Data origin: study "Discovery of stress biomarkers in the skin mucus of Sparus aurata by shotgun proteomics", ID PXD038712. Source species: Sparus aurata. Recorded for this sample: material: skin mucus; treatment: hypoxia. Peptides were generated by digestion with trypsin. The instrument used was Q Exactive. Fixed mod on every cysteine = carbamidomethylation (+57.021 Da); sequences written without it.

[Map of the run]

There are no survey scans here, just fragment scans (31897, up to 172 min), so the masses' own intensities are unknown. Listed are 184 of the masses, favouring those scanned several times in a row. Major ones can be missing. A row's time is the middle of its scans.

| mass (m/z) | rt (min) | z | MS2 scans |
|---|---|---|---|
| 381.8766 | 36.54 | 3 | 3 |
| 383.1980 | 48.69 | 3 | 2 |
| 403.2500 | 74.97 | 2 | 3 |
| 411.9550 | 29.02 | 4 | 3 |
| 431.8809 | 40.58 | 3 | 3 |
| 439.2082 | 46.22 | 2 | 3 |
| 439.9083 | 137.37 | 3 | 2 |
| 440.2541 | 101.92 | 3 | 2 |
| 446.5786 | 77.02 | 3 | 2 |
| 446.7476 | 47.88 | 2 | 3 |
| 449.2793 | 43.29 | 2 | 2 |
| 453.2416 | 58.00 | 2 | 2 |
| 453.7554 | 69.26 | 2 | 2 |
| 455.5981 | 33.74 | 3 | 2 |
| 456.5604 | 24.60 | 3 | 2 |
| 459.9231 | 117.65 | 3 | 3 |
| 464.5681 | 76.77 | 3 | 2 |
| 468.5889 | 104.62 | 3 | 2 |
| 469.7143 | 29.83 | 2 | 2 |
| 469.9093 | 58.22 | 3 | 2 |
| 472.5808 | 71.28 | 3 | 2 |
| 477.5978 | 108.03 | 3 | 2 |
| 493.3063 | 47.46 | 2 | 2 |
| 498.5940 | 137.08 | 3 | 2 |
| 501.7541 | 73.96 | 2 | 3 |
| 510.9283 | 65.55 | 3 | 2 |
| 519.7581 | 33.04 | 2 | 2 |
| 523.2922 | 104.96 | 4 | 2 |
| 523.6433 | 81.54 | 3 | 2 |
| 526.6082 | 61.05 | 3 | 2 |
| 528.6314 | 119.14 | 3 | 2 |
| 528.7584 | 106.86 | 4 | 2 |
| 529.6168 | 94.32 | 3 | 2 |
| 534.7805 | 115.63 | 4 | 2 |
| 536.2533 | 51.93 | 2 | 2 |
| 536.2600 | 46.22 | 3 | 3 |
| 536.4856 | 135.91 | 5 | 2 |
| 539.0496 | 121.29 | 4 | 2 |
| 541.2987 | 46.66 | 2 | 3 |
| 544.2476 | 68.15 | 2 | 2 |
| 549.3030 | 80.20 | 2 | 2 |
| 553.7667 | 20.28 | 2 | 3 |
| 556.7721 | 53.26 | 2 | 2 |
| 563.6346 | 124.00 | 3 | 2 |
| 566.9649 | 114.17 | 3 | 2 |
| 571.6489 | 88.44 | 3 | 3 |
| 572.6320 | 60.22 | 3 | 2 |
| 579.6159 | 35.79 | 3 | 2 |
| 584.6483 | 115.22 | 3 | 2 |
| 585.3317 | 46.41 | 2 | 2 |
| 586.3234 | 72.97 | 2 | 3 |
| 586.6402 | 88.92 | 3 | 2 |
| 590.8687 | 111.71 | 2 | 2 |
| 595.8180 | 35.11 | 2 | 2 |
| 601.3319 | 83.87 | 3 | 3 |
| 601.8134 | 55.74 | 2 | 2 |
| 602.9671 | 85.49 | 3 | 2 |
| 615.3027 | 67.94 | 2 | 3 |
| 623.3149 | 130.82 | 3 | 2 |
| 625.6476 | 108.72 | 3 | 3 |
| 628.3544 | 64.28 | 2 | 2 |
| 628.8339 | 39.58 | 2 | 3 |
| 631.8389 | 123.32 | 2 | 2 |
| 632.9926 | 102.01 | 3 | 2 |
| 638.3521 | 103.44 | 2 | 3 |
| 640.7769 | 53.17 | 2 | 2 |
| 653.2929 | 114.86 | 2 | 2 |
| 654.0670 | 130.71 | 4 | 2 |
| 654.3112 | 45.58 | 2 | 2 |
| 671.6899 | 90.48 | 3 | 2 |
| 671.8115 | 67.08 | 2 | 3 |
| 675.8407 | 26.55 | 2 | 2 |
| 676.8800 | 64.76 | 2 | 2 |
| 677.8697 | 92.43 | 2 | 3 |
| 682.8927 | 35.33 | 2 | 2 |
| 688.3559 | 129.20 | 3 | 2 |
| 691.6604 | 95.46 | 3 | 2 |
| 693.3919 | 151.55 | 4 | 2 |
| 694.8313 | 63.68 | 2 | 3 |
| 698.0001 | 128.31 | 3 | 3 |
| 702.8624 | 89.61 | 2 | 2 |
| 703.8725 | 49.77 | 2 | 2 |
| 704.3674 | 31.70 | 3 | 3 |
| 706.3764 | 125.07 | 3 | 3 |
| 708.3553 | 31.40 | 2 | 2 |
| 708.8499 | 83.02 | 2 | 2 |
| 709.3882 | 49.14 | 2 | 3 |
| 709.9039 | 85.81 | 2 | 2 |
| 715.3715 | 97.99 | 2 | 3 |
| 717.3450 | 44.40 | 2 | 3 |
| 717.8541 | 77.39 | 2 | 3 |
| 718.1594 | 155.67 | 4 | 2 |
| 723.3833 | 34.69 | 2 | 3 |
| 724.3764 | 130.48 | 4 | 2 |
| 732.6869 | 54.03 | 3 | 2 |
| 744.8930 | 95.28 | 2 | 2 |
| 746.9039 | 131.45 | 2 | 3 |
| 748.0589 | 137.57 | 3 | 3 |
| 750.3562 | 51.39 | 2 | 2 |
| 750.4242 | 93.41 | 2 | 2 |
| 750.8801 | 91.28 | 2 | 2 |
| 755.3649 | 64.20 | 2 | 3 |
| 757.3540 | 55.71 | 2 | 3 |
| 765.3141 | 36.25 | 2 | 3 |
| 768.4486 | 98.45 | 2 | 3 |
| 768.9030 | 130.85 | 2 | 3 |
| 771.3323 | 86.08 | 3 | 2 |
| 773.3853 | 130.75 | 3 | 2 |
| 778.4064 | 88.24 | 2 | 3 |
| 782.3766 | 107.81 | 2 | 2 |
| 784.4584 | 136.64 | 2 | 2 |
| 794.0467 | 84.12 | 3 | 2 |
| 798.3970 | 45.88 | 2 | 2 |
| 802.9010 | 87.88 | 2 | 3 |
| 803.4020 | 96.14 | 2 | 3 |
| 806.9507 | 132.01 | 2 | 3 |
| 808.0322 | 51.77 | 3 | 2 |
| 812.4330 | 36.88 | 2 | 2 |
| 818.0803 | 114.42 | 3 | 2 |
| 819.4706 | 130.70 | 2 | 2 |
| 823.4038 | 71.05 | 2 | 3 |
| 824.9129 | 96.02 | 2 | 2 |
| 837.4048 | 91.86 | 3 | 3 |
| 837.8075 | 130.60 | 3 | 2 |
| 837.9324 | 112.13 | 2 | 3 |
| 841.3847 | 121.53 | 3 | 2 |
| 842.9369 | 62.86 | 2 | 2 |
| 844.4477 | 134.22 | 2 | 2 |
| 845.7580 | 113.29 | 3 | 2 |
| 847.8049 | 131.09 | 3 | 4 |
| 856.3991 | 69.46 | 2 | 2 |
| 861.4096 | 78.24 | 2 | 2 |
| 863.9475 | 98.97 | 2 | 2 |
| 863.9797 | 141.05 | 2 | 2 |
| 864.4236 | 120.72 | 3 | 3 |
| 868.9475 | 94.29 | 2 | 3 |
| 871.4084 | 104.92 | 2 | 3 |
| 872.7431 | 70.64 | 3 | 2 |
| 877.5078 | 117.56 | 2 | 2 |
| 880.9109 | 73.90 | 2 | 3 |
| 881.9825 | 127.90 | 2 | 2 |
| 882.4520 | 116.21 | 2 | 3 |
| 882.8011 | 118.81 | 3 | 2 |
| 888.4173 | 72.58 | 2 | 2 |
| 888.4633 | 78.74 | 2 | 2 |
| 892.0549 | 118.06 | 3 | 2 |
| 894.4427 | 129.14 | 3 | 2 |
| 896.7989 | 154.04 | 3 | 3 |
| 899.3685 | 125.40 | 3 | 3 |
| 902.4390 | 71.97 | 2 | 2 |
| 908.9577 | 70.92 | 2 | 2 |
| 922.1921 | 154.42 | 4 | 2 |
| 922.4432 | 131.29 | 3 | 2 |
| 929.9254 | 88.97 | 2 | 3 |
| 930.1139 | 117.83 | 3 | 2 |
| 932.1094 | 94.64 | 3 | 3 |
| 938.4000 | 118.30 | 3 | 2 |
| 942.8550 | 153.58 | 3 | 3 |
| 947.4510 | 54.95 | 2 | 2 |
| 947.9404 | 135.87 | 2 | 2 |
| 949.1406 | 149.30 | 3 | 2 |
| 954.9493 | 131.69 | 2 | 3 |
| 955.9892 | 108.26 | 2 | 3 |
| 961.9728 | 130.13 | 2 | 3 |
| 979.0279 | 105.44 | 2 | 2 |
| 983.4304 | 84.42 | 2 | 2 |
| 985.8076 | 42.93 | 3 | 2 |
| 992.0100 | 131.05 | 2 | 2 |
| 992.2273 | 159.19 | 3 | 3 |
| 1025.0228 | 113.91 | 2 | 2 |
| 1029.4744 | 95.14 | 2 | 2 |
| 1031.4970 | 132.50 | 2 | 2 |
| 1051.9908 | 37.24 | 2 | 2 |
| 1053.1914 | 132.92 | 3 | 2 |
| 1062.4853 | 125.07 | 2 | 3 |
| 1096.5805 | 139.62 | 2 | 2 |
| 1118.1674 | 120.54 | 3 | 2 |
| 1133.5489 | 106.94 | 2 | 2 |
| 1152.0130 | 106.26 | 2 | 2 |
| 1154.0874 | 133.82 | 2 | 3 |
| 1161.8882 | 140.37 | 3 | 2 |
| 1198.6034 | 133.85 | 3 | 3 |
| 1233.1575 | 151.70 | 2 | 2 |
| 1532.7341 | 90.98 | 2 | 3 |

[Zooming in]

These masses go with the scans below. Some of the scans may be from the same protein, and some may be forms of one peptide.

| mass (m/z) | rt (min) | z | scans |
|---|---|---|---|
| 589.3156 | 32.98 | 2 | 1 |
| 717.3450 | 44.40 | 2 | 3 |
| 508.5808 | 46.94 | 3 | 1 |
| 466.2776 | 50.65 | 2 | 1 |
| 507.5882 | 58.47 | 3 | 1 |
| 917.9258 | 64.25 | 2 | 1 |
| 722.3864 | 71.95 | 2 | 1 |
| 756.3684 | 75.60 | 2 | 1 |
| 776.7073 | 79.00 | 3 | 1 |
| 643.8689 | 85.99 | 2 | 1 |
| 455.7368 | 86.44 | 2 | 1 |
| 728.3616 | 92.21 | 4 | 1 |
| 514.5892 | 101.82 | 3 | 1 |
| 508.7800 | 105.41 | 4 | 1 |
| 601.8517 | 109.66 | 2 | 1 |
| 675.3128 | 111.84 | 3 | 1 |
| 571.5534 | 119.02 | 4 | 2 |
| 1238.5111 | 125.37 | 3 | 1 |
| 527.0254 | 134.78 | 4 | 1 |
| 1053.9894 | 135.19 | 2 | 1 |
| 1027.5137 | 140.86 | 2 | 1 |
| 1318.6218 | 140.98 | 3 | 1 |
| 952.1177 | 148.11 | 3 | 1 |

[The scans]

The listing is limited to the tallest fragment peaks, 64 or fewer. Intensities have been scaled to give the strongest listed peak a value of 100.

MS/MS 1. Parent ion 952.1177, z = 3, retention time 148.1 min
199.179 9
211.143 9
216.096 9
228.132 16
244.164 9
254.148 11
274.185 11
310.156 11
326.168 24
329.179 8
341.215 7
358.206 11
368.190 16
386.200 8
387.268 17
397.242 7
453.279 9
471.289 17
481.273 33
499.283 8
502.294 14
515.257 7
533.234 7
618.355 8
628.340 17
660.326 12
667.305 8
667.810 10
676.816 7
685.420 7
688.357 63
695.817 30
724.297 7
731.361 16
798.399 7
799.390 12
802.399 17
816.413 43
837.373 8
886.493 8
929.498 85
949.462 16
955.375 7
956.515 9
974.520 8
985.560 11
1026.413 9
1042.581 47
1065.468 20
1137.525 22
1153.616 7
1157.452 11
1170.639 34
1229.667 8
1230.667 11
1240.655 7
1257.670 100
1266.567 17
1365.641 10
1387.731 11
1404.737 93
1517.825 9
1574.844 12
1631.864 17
Peak identities: 244.164 y2, 358.206 y3, 660.326 y6, 731.361 y7, 802.399 y8, 949.462 y9, 1137.525 y11, 1266.567 y12, 1365.641 y13, 724.297 b6, 837.373 b7, 1065.468 b9, 533.234 b9++, 695.817 b12++
Matches:
* PSTHDWINNPLDVVEGMFAASQSNPK | almost certain
Protein: Mini-chromosome maintenance complex-binding protein (MCMBP, A0A671XTQ0)

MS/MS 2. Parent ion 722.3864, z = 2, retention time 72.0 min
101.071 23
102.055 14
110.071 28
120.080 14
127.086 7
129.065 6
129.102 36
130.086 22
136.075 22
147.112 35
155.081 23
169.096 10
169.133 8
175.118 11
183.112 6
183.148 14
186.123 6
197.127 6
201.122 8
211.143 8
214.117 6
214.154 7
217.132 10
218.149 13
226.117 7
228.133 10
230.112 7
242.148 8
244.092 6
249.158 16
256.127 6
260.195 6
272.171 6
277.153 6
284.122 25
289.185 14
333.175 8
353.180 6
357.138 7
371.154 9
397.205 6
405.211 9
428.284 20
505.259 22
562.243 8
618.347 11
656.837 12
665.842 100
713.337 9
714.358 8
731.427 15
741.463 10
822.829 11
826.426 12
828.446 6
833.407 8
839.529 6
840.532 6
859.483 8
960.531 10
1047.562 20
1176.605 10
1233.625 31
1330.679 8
Peak identities: 147.112 y1, 218.149 y2, 289.185 y3, 505.259 y5, 618.347 y6, 731.427 y7, 859.483 y8, 960.531 y9, 1047.562 y10, 1176.605 y11, 1233.625 y12, 1330.679 y13, 665.842 y13++, 211.143 b2, 397.205 b4, 713.337 b7, 826.426 b8, 129.102 y1-H2O, 130.086 y1-NH3, 201.122 y2-NH3, 656.837 y13-H2O++, 183.148 a2, 127.086 PG-CO internal, 155.081 PG internal, 214.154 QL-CO internal, 230.112 TQ internal, 242.148 QL internal, 284.122 PGE internal, 371.154 PGES internal, 101.071 imm. Q, 102.055 imm. E
Matches:
* IPGESTQLLSEAAK | almost certain
Protein: omega-amidase (NIT2, A0A671VY50)

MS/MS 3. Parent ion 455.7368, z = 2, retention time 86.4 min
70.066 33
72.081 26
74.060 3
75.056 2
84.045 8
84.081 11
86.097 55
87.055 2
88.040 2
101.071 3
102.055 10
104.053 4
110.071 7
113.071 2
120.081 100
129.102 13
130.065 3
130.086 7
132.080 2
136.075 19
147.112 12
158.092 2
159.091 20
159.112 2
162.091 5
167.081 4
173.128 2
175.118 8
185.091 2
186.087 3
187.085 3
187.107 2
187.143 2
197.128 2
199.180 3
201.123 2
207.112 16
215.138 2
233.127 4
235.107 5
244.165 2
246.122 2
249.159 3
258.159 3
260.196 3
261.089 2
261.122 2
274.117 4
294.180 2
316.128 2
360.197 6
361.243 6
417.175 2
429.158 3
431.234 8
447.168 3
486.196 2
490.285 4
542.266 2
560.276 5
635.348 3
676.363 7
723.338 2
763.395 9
Peak identities: 147.112 y1, 260.196 y2, 361.243 y3, 490.285 y4, 676.363 y5, 763.395 y6, 235.107 b2, 129.102 y1-H2O, 130.086 y1-NH3, 207.112 a2, 187.143 TL-CO internal, 197.128 TL-H2O internal, 215.138 TL internal, 246.122 SW-CO internal, 274.117 SW internal, 316.128 WE internal, 417.175 WET internal, 74.060 imm. T, 84.045 imm. E-H2O, 84.081 imm. K-NH3, 86.097 imm. L/I, 102.055 imm. E, 120.081 imm. F, 159.091 imm. W
Matches:
* FSWETLK | almost certain
Protein: Glutathione reductase (GSR, A0A671XW88)

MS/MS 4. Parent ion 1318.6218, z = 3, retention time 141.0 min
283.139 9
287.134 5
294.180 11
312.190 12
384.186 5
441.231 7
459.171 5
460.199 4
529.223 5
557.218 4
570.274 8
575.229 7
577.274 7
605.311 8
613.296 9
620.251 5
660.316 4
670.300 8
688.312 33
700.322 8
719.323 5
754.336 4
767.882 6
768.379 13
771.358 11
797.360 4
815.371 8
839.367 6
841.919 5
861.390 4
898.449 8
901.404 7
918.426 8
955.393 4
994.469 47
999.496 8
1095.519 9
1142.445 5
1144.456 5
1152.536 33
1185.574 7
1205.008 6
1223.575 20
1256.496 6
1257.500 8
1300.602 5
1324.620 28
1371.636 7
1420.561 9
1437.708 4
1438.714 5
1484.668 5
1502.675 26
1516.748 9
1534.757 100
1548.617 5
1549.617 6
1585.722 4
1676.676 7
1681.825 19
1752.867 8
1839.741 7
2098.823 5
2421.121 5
Peak identities: 605.311 y5, 768.379 y6, 994.469 y8, 1095.519 y9, 1152.536 y10, 1223.575 y11, 1324.620 y12, 1437.708 y13, 1534.757 y14, 767.882 y14++, 1681.825 y15, 1752.867 y16, 460.199 b4, 575.229 b5, 688.312 b6, 898.449 b8, 999.496 b9, 1185.574 b10, 1300.602 b11, 1371.636 b12, 1502.675 b13, 1516.748 y14-H2O, 557.218 b5-H2O, 670.300 b6-H2O, 1484.668 b13-H2O, 660.316 a6, 283.139 PAN internal, 287.134 ANT internal, 294.180 PLT-H2O internal, 312.190 PLT internal, 384.186 PANT internal, 459.171 DDDI internal, 613.296 PLTWD internal, 620.251 PEYTE internal, 719.323 PEYTEV internal, 1438.714 y13 isotope
Matches:
* TKDDDIPLTWDAMPANTTSQAFPITAGTPEYTEVEK | almost certain
Protein: Poly [ADP-ribose] polymerase (parp14rs1, A0A671VZ19)

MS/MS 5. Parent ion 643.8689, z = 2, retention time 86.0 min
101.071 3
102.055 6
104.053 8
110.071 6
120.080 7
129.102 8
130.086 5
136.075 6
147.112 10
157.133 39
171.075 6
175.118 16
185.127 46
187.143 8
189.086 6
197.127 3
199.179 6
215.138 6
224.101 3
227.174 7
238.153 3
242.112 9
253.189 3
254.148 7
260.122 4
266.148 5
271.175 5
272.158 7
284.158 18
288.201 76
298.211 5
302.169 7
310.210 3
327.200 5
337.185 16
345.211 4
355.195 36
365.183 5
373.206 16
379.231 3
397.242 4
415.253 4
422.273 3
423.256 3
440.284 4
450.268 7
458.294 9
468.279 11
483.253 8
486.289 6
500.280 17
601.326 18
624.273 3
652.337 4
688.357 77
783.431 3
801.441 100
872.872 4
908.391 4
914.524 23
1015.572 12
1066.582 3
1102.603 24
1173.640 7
Peak identities: 175.118 y1, 288.201 y2, 500.280 y4, 601.326 y5, 688.357 y6, 801.441 y7, 914.524 y8, 1015.572 y9, 1102.603 y10, 1173.640 y11, 185.127 b2, 272.158 b3, 373.206 b4, 486.289 b5, 271.175 y2-NH3, 483.253 y4-NH3, 783.431 y7-H2O, 254.148 b3-H2O, 355.195 b4-H2O, 468.279 b5-H2O, 157.133 a2, 345.211 a4, 458.294 a5, 171.075 ST-H2O internal, 187.143 TI-CO internal, 189.086 ST internal, 197.127 TI-H2O internal, 199.179 IL-CO internal, 215.138 TI internal, 227.174 IL internal, 242.112 AST-H2O internal, 260.122 AST internal, 284.158 STI-H2O internal, 302.169 STI internal, 415.253 STIL internal
Matches:
* IASTILSTPDLR | almost certain
Protein: Aspartate aminotransferase (GOT2, A0A671UCE4)

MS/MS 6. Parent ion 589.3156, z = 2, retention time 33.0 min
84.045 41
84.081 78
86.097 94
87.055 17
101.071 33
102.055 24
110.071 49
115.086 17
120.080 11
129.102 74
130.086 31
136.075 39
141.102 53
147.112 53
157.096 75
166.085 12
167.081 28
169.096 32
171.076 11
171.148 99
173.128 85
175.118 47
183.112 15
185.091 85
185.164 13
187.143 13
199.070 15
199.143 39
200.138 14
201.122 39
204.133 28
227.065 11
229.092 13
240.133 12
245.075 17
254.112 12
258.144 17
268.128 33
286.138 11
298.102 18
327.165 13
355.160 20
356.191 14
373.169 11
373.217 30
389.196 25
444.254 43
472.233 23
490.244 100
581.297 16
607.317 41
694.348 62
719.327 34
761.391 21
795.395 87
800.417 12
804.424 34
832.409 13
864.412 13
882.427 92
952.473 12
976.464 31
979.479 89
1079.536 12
Peak identities: 175.118 y1, 373.217 y3, 444.254 y4, 607.317 y5, 694.348 y6, 795.395 y7, 882.427 y8, 979.479 y9, 490.244 y9++, 199.143 b2, 356.191 y3-NH3, 389.196 y7-H2O++, 864.412 y8-H2O, 171.148 a2, 268.128 PST-H2O internal, 286.138 PST internal, 373.169 PSTS internal, 136.075 imm. Y
Matches:
* VVPSTSYAPTR | almost certain
Protein: Mini-chromosome maintenance complex-binding protein (MCMBP, A0A671XTQ0)

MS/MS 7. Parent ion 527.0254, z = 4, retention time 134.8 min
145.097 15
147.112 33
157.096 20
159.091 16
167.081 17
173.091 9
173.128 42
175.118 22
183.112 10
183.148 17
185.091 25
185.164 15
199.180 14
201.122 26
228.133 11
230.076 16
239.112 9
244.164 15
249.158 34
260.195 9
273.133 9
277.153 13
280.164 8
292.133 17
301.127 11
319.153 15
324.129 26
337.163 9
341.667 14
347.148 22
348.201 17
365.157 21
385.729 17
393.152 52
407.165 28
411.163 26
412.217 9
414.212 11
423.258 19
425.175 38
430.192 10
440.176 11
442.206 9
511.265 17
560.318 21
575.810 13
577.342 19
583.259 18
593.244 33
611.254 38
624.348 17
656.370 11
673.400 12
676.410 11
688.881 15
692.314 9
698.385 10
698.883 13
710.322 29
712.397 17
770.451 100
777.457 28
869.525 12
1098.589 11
Peak identities: 147.112 y1, 260.195 y2, 423.258 y3, 560.318 y4, 673.400 y5, 770.451 y6, 385.729 y6++, 869.525 y7, 1098.589 y9, 698.385 y12++, 324.129 b3, 425.175 b4, 611.254 b5, 710.322 b6, 656.370 y5-NH3, 407.165 b4-H2O, 593.244 b5-H2O, 692.314 b6-H2O, 583.259 a5, 348.201 PLH internal, 412.217 PSLN internal, 414.212 LHY internal, 430.192 SLND internal, 511.265 PLHY internal, 624.348 PLHYL internal, 159.091 imm. W, 698.883 y12++ isotope
Matches:
* DAHTWVPSLNDVPLHYLK | almost certain
Protein: Mini-chromosome maintenance complex-binding protein (MCMBP, A0A671XTQ0)

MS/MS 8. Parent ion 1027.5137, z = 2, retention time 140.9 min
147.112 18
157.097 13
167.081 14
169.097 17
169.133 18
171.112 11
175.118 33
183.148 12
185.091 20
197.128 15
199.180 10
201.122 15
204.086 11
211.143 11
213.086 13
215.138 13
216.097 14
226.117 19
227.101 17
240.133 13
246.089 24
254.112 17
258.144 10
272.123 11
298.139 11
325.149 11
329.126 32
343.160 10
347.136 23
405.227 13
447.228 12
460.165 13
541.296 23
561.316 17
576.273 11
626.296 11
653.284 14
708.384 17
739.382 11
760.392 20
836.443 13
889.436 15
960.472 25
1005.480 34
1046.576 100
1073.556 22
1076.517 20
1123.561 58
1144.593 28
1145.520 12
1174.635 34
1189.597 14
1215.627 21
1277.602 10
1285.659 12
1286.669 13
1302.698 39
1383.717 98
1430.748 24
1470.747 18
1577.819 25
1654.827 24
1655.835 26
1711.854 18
Peak identities: 175.118 y1, 447.228 y4, 576.273 y5, 760.392 y7, 889.436 y8, 960.472 y9, 1073.556 y10, 1144.593 y11, 1215.627 y12, 1286.669 y13, 1383.717 y14, 1470.747 y15, 1654.827 y17, 1711.854 y18, 185.091 b2, 272.123 b3, 343.160 b4, 167.081 b2-H2O, 254.112 b3-H2O, 325.149 b4-H2O, 653.284 b8-H2O, 157.097 a2, 216.097 SAG internal, 226.117 AGP internal, 240.133 PAA internal, 1655.835 y17 isotope
Matches:
* PSSAGPSSPAAALAEALENSAR | almost certain
Protein: Nuclear pore complex protein Nup155 (NUP155, A0A671YH61)

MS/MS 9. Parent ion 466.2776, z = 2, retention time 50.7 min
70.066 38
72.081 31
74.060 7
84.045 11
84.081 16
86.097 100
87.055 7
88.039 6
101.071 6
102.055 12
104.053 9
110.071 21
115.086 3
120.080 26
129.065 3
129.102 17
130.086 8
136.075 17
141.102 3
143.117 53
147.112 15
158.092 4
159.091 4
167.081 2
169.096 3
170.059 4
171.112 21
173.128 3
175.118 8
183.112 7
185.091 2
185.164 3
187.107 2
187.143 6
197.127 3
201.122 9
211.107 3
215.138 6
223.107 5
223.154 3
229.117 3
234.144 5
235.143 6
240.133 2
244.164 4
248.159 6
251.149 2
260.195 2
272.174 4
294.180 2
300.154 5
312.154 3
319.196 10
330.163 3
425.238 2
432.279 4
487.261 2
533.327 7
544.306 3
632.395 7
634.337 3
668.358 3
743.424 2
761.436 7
Peak identities: 147.112 y1, 248.159 y2, 319.196 y3, 432.279 y4, 533.327 y5, 632.395 y6, 761.436 y7, 171.112 b2, 300.154 b3, 129.102 y1-H2O, 130.086 y1-NH3, 743.424 y7-H2O, 143.117 a2, 173.128 VT-CO internal, 183.112 VT-H2O internal, 187.143 TI-CO internal, 197.127 TI-H2O internal, 201.122 VT internal, 211.107 EV-H2O internal, 215.138 TI internal, 229.117 EV internal, 312.154 EVT-H2O internal, 330.163 EVT internal, 72.081 imm. V, 74.060 imm. T, 84.045 imm. E-H2O, 84.081 imm. K-NH3, 86.097 imm. L/I, 102.055 imm. E
Matches:
* GLEVTIATK | almost certain
Protein: Glutathione reductase (GSR, A0A671XW88)

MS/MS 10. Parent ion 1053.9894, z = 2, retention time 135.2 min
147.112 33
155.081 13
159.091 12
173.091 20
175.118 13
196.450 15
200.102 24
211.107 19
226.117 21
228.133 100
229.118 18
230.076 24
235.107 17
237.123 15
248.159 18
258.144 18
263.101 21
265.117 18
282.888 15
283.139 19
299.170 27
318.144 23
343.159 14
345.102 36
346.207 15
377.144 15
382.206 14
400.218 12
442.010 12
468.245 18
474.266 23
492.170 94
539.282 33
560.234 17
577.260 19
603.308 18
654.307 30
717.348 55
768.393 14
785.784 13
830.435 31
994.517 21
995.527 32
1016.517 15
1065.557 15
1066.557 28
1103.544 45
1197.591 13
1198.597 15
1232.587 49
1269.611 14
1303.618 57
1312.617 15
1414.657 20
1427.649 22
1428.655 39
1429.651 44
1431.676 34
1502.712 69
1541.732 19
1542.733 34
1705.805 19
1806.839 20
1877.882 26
Peak identities: 147.112 y1, 346.207 y3, 474.266 y4, 603.308 y5, 717.348 y6, 830.435 y7, 1016.517 y8, 1103.544 y9, 1232.587 y10, 1303.618 y11, 1431.676 y12, 1502.712 y13, 263.101 b2, 377.144 b3, 492.170 b4, 258.144 y2-NH3, 1414.657 y12-NH3, 235.107 a2, 343.159 NDI internal, 345.102 DND internal, 159.091 imm. W
Matches:
* FDNDIAQAESWLNEQAQK | almost certain
Protein: Elongation factor Ts, mitochondrial (TSFM, A0A671TIF7)

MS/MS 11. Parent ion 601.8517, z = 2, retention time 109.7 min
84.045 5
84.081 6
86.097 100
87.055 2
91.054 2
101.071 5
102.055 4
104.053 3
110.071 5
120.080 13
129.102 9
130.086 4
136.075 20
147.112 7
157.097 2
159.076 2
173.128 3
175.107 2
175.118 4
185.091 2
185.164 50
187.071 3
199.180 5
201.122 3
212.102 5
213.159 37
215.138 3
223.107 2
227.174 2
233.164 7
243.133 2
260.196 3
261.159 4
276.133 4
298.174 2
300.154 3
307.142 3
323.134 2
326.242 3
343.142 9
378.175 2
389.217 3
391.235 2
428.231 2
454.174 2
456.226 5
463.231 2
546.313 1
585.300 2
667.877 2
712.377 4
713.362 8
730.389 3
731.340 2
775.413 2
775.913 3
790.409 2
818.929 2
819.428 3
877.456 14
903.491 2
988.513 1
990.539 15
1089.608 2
Peak identities: 147.112 y1, 260.196 y2, 391.235 y3, 730.389 y6, 877.456 y7, 990.539 y8, 1089.608 y9, 213.159 b2, 326.242 b3, 129.102 y1-H2O, 130.086 y1-NH3, 585.300 y5-NH3, 713.362 y6-NH3, 185.164 a2, 212.102 PN internal, 233.164 IF-CO internal, 261.159 IF internal, 276.133 FQ internal, 343.142 PNM internal, 389.217 IFQ internal, 456.226 PNML internal, 84.045 imm. Q-NH3, 84.081 imm. K-NH3, 86.097 imm. L/I, 87.055 imm. N, 101.071 imm. Q, 104.053 imm. M, 120.080 imm. F
Matches:
* IVIFQPNMLK | almost certain
Protein: a variant or close relative of Poly [ADP-ribose] polymerase (parp14rs1, A0A671VZ19)

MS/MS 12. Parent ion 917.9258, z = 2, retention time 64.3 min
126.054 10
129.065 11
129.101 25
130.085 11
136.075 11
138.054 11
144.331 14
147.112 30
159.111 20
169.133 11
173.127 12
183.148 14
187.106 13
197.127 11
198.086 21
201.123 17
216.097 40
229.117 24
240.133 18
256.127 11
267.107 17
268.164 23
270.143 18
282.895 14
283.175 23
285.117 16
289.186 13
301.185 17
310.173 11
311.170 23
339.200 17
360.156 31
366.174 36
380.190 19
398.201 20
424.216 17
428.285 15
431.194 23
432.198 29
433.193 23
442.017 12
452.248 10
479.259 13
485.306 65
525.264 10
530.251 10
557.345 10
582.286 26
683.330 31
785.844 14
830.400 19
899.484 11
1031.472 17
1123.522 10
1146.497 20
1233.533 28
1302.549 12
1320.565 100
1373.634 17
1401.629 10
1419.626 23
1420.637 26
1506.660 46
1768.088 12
Peak identities: 147.112 y1, 310.173 y2, 424.216 y3, 525.264 y4, 582.286 y5, 683.330 y6, 830.400 y7, 1031.472 y9, 1146.497 y10, 1233.533 y11, 1320.565 y12, 1419.626 y13, 1506.660 y14, 129.065 b2, 216.097 b3, 129.101 y1-H2O, 130.085 y1-NH3, 1302.549 y12-H2O, 1401.629 y13-H2O, 198.086 b3-H2O, 311.170 b4-H2O, 398.201 b5-H2O, 159.111 SV-CO internal, 173.127 SL-CO internal, 187.106 SV internal, 201.123 SL internal, 136.075 imm. Y, 1420.637 y13 isotope
Matches:
* AGSLSVSSDNSFTGTNYK | almost certain
Protein: Eukaryotic translation initiation factor 2-alpha kinase 2 (A0A671VI25)

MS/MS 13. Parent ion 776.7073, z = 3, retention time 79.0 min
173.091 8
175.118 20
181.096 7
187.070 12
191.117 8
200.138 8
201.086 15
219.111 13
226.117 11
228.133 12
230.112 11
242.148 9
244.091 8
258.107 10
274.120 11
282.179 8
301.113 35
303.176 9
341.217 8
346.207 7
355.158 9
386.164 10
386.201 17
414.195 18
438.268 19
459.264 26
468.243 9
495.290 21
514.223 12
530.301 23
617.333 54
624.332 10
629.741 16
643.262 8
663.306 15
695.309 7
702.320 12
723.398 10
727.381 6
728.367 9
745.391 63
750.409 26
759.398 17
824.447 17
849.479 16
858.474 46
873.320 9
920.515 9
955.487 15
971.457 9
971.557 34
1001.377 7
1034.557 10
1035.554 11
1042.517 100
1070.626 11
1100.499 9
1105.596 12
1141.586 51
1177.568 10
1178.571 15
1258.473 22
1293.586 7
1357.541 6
Peak identities: 175.118 y1, 303.176 y2, 459.264 y4, 530.301 y5, 617.333 y6, 745.391 y7, 858.474 y8, 971.557 y9, 1070.626 y10, 201.086 b2, 386.164 b4, 514.223 b5, 643.262 b6, 873.320 b8, 1001.377 b9, 1258.473 b11, 1357.541 b12, 727.381 y7-H2O, 728.367 y7-NH3, 173.091 a2, 228.133 AGV internal
Matches:
* AEANQEDDQQEVLLQSAGVQR | almost certain
Protein: Protein phosphatase 1E (ppm1f, A0A671VGB9)

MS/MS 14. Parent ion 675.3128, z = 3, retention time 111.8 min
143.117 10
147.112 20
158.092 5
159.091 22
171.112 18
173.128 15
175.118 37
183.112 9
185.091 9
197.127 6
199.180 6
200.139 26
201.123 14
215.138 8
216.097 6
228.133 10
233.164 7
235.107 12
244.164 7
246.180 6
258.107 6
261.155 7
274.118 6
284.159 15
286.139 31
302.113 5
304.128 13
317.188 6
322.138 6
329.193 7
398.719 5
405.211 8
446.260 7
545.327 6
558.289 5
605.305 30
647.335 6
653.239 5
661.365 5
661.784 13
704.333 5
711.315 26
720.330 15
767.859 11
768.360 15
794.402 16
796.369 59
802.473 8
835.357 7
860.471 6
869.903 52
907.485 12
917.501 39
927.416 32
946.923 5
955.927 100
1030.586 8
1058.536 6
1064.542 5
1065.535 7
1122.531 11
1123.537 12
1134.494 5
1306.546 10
Peak identities: 175.118 y1, 605.305 y5, 720.330 y6, 835.357 y7, 661.784 y11++, 711.315 y12++, 767.859 y13++, 796.369 y14++, 869.903 y15++, 927.416 y16++, 955.927 y17++, 171.112 b2, 286.139 b3, 158.092 y1-NH3, 946.923 y17-H2O++, 143.117 a2, 173.128 VT-CO internal, 183.112 VT-H2O internal, 201.123 VT internal, 768.360 y13++ isotope
Matches:
* IGDFGLVTRDDDDALMDR | highly likely
Protein: Eukaryotic translation initiation factor 2-alpha kinase 2 (A0A671VI25)

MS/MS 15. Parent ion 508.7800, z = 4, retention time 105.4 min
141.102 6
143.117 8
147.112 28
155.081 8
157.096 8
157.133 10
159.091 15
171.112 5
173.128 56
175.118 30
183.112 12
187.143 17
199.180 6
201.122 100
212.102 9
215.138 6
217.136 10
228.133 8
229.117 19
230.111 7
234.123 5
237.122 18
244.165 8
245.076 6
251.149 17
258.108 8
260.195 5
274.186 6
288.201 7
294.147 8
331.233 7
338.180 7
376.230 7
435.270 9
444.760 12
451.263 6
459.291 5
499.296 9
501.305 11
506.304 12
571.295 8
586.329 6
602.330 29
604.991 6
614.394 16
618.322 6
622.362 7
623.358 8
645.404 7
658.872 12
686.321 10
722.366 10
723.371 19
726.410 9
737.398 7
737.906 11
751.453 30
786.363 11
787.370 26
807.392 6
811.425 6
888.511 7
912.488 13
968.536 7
Peak identities: 175.118 y1, 274.186 y2, 614.394 y5, 751.453 y6, 376.230 y6++, 888.511 y7, 444.760 y7++, 602.330 y10++, 658.872 y11++, 737.906 y13++, 201.122 b2, 183.112 b2-H2O, 173.128 a2, 157.096 VG internal, 187.143 TL-CO internal, 215.138 TL internal, 228.133 LN internal, 229.117 EV internal, 230.111 QE-CO internal, 251.149 LH internal, 258.108 QE internal
Matches:
* SLQEVGTLSDLHHLNIVR isolated at M+1 | almost certain
Protein: Eukaryotic translation initiation factor 2-alpha kinase 2 (A0A671VI25)

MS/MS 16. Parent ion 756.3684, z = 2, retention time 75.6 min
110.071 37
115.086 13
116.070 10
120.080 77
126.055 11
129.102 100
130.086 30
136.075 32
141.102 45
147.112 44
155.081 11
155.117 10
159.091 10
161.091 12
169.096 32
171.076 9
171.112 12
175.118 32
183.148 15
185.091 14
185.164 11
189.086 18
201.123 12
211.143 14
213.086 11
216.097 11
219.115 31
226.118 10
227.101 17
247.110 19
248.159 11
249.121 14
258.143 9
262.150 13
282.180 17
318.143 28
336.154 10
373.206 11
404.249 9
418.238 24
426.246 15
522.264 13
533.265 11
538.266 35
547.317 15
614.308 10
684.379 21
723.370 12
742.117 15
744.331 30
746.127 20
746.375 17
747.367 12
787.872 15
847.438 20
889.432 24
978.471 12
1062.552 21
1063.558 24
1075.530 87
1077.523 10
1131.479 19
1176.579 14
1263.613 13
Peak identities: 175.118 y1, 262.150 y2, 547.317 y5, 684.379 y6, 847.438 y7, 978.471 y8, 1075.530 y9, 538.266 y9++, 1176.579 y10, 189.086 b2, 336.154 b3, 171.076 b2-H2O, 318.143 b3-H2O, 161.091 a2, 747.367 prec-H2O++, 373.206 AITS internal, 110.071 imm. H, 120.080 imm. F, 136.075 imm. Y
Matches:
* TSFTPMYHAITSR | almost certain
Protein: Glutathione reductase (GSR, A0A671XW88)

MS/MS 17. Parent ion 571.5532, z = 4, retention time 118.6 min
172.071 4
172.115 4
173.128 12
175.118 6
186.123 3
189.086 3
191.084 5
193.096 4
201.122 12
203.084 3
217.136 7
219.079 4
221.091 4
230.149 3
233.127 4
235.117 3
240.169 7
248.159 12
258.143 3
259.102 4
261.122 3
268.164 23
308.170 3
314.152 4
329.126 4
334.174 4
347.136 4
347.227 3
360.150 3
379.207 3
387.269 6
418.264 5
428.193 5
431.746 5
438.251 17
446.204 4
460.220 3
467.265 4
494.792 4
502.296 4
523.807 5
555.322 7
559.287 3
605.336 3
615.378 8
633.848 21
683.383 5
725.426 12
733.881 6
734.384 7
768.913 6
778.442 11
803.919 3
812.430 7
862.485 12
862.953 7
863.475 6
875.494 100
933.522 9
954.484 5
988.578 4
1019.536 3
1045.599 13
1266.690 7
Peak identities: 248.159 y2, 347.227 y3, 418.264 y4, 555.322 y5, 725.426 y7, 862.485 y8, 431.746 y8++, 933.522 y9, 467.265 y9++, 523.807 y10++, 605.336 y11++, 1266.690 y12, 633.848 y12++, 683.383 y13++, 768.913 y15++, 812.430 y16++, 862.953 y17++, 201.122 b2, 460.220 b5, 559.287 b6, 230.149 y2-H2O, 803.919 y16-NH3++, 314.152 b3-H2O, 173.128 a2, 258.143 GVT internal, 259.102 SGN internal, 308.170 HGI internal, 334.174 GYL internal, 347.136 SMAG internal, 360.150 TSGN internal, 379.207 LAHG internal
Matches:
* ISMAGVTSGNVGYLAHGIHAVTK | almost certain
Protein: Aspartate aminotransferase (GOT2, A0A671UCE4)

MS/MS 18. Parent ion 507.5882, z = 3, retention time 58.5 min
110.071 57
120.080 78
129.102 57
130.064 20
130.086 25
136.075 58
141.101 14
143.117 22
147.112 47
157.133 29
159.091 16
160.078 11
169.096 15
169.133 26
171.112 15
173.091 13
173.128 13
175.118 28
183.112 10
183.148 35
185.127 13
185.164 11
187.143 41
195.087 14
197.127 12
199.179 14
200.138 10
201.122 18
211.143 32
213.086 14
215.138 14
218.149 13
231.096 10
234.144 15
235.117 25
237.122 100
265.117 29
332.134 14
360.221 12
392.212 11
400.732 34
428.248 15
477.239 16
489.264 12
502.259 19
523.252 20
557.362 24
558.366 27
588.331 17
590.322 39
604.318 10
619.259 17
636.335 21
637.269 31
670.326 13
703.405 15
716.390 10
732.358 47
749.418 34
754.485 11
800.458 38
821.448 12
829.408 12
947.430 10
Peak identities: 147.112 y1, 218.149 y2, 360.221 y4, 489.264 y5, 588.331 y6, 716.390 y7, 235.117 b2, 637.269 b5, 129.102 y1-H2O, 130.086 y1-NH3, 200.138 y2-H2O, 201.122 y2-NH3, 332.134 b3-H2O, 619.259 b5-H2O, 110.071 imm. H, 159.091 imm. W
Matches:
* HPDWTPAQVEAAAK | almost certain
Protein: Hyaluronidase (HYAL1, A0A671WAY3)
Looks chimeric with: TYLIMGTSK (2+), giving 234.144 y2, 265.117 b2, 392.212 y4, 523.252 y5, 636.335 y6, 749.418 y7

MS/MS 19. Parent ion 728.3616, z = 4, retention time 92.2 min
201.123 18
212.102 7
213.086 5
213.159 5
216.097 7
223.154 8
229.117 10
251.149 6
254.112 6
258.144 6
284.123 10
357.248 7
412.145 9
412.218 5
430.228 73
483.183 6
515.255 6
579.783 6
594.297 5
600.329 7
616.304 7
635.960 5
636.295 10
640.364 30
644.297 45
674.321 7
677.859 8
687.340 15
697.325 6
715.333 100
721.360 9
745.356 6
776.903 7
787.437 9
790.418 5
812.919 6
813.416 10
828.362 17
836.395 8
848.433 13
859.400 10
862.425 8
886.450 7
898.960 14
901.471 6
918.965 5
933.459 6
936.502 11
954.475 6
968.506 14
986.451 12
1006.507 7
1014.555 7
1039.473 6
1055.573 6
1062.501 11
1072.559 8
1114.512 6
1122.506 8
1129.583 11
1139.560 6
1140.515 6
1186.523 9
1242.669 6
Peak identities: 430.228 y4, 640.364 y6, 787.437 y7, 901.471 y8, 1014.555 y9, 1129.583 y10, 1242.669 y11, 812.919 y15++, 848.433 y16++, 898.960 y17++, 1006.507 y19++, 515.255 b4, 644.297 b5, 715.333 b6, 986.451 b9, 1114.512 b10, 1062.501 b20++, 258.144 y2-H2O, 412.218 y4-H2O, 954.475 y18-NH3++, 697.325 b6-H2O, 616.304 a5, 687.340 a6, 201.123 LD-CO internal, 216.097 SQ internal, 223.154 HL-CO internal, 229.117 LD internal, 251.149 HL internal, 284.123 PGE internal, 813.416 y15++ isotope
Matches:
* RQETEAPSSQTASASHLDLNFPLPGEK | almost certain
Protein: Mini-chromosome maintenance complex-binding protein (MCMBP, A0A671XTQ0)

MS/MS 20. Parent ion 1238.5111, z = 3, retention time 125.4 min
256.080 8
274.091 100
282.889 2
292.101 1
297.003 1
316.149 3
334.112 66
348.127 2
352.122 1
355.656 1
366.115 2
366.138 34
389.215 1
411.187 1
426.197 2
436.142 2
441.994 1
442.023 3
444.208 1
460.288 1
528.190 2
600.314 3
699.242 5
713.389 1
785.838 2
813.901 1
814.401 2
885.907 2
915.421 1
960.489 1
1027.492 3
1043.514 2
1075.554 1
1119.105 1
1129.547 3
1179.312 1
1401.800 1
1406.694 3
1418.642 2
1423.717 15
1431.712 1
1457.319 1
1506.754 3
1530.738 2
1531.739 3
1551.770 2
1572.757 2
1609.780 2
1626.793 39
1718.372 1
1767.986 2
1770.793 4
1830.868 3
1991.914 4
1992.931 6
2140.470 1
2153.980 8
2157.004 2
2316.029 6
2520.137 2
Peak identities: no ion series assigned
Matches: not identified

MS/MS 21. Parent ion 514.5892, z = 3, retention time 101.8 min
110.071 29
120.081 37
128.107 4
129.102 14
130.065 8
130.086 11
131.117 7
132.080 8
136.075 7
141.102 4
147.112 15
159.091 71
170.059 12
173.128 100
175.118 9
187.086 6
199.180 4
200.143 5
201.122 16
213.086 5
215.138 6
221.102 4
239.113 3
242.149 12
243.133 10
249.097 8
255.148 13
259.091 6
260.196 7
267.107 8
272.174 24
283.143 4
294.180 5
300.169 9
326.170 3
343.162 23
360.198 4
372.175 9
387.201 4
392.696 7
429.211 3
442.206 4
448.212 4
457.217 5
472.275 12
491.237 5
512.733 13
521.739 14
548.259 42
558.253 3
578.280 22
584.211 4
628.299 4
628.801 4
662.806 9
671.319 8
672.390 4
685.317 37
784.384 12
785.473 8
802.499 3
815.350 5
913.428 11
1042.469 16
Peak identities: 175.118 y1, 360.198 y3, 491.237 y4, 548.259 y5, 685.317 y6, 343.162 y6++, 784.384 y7, 392.696 y7++, 913.428 y8, 457.217 y8++, 1042.469 y9, 521.739 y9++, 578.280 y10++, 671.319 y11++, 201.122 b2, 387.201 b3, 448.212 y8-H2O++, 512.733 y9-H2O++, 662.806 y11-NH3++, 173.128 a2, 215.138 LE-CO internal, 243.133 LE internal, 259.091 EE internal, 272.174 LW-CO internal, 300.169 LW internal, 372.175 LEE internal, 429.211 WLE internal, 558.253 WLEE internal, 110.071 imm. H, 159.091 imm. W
Matches:
* SLWLEEVHGMANR | almost certain
Protein: Aspartate aminotransferase (GOT2, A0A671UCE4)

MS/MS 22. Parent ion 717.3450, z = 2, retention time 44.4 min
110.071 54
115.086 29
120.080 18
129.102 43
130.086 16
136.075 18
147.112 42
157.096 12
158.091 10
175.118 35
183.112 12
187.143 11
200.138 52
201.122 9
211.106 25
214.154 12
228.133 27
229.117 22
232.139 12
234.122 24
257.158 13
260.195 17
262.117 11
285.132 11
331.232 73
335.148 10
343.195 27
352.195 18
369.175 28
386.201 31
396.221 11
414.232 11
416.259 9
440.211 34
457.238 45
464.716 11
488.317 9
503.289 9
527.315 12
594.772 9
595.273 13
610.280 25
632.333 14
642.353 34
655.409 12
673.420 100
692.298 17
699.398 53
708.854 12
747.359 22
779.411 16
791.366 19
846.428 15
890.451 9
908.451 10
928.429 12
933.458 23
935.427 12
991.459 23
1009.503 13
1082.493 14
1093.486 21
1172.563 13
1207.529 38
Peak identities: 175.118 y1, 416.259 y3, 642.353 y5, 779.411 y6, 908.451 y7, 1009.503 y8, 1172.563 y9, 262.117 b2, 158.091 y1-NH3, 234.122 a2, 110.071 imm. H, 120.080 imm. F, 136.075 imm. Y
Matches:
* NFYTEHPEIQR | highly likely
Protein: RNA helicase (DDX17, A0A671XFG0)

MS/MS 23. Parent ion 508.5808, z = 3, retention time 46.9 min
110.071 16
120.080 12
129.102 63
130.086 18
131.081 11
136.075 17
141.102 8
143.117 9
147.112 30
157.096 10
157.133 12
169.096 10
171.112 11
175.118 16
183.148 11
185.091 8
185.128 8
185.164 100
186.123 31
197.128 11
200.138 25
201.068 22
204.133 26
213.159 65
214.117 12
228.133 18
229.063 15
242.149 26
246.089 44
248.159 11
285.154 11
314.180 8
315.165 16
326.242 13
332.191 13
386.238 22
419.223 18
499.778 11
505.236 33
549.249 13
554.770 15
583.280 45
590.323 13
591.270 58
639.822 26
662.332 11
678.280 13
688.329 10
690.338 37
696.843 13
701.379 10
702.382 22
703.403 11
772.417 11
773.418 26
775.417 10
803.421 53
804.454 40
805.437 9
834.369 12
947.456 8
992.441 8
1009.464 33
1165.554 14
Peak identities: 147.112 y1, 204.133 y2, 332.191 y3, 1009.464 y9, 505.236 y9++, 554.770 y10++, 1165.554 y11, 583.280 y11++, 639.822 y12++, 696.843 y13++, 246.089 b2, 129.102 y1-H2O, 130.086 y1-NH3, 186.123 y2-H2O, 314.180 y3-H2O, 315.165 y3-NH3, 992.441 y9-NH3, 688.329 y13-NH3++, 229.063 b2-NH3, 214.117 GVG internal, 228.133 VGA internal, 285.154 NLG internal, 136.075 imm. Y
Matches:
* MNLGVGAYRDDQGK | almost certain
Protein: Aspartate aminotransferase (GOT2, A0A671UCE4)

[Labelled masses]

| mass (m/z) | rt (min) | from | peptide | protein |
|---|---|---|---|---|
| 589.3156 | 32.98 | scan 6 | VVPSTSYAPTR | MCMBP |
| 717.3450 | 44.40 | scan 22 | NFYTEHPEIQR | DDX17 |
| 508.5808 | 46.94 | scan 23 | MNLGVGAYRDDQGK | GOT2 |
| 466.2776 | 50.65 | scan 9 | GLEVTIATK | GSR |
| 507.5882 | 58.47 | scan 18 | HPDWTPAQVEAAAK | HYAL1 |
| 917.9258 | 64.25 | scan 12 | AGSLSVSSDNSFTGTNYK | Eukaryotic translation initiation factor 2-alpha kinase 2 (A0A671VI25) |
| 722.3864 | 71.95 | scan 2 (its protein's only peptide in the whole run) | IPGESTQLLSEAAK | NIT2 (rests on one peptide) |
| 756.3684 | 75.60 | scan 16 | TSFTPMYHAITSR | GSR |
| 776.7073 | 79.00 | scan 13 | AEANQEDDQQEVLLQSAGVQR | ppm1f |
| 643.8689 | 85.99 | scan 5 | IASTILSTPDLR | GOT2 |
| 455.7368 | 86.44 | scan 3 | FSWETLK | GSR |
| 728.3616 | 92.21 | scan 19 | RQETEAPSSQTASASHLDLNFPLPGEK | MCMBP |
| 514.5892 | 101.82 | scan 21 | SLWLEEVHGMANR | GOT2 |
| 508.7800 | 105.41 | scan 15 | SLQEVGTLSDLHHLNIVR isolated at M+1 | Eukaryotic translation initiation factor 2-alpha kinase 2 (A0A671VI25) |
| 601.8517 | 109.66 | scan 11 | IVIFQPNMLK | a variant or close relative of parp14rs1 |
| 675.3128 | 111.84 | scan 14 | IGDFGLVTRDDDDALMDR | Eukaryotic translation initiation factor 2-alpha kinase 2 (A0A671VI25) |
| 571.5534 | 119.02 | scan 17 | ISMAGVTSGNVGYLAHGIHAVTK | GOT2 |
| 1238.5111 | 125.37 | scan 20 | no label | - |
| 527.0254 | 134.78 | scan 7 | DAHTWVPSLNDVPLHYLK | MCMBP |
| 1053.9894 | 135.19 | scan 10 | FDNDIAQAESWLNEQAQK | TSFM |
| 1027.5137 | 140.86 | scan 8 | PSSAGPSSPAAALAEALENSAR | NUP155 |
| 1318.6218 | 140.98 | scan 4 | TKDDDIPLTWDAMPANTTSQAFPITAGTPEYTEVEK | parp14rs1 |
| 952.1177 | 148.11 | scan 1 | PSTHDWINNPLDVVEGMFAASQSNPK | MCMBP |

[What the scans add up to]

- Scans 1, 6, 7 and 19: 4 peptides of Mini-chromosome maintenance complex-binding protein (MCMBP, A0A671XTQ0). These scans cover residues 2-27, 46-63, 151-161 and 202-228 of its 633 residues.
- Scans 3, 9 and 16: 3 peptides of Glutathione reductase (GSR, A0A671XW88). These scans cover residues 150-156, 316-324 and 460-472 of its 537 residues.
- Scans 4 and 11: 2 peptides of Poly [ADP-ribose] polymerase (parp14rs1, A0A671VZ19) or of its close relatives.
- Scans 5, 17, 21 and 23: 4 peptides of Aspartate aminotransferase (GOT2, A0A671UCE4). These scans cover residues 58-71, 324-348 and 406-428 of its 428 residues.
- Scans 12, 14 and 15: 3 peptides of Eukaryotic translation initiation factor 2-alpha kinase 2 (A0A671VI25). These scans cover residues 192-209, 406-423 and 519-536 of its 648 residues.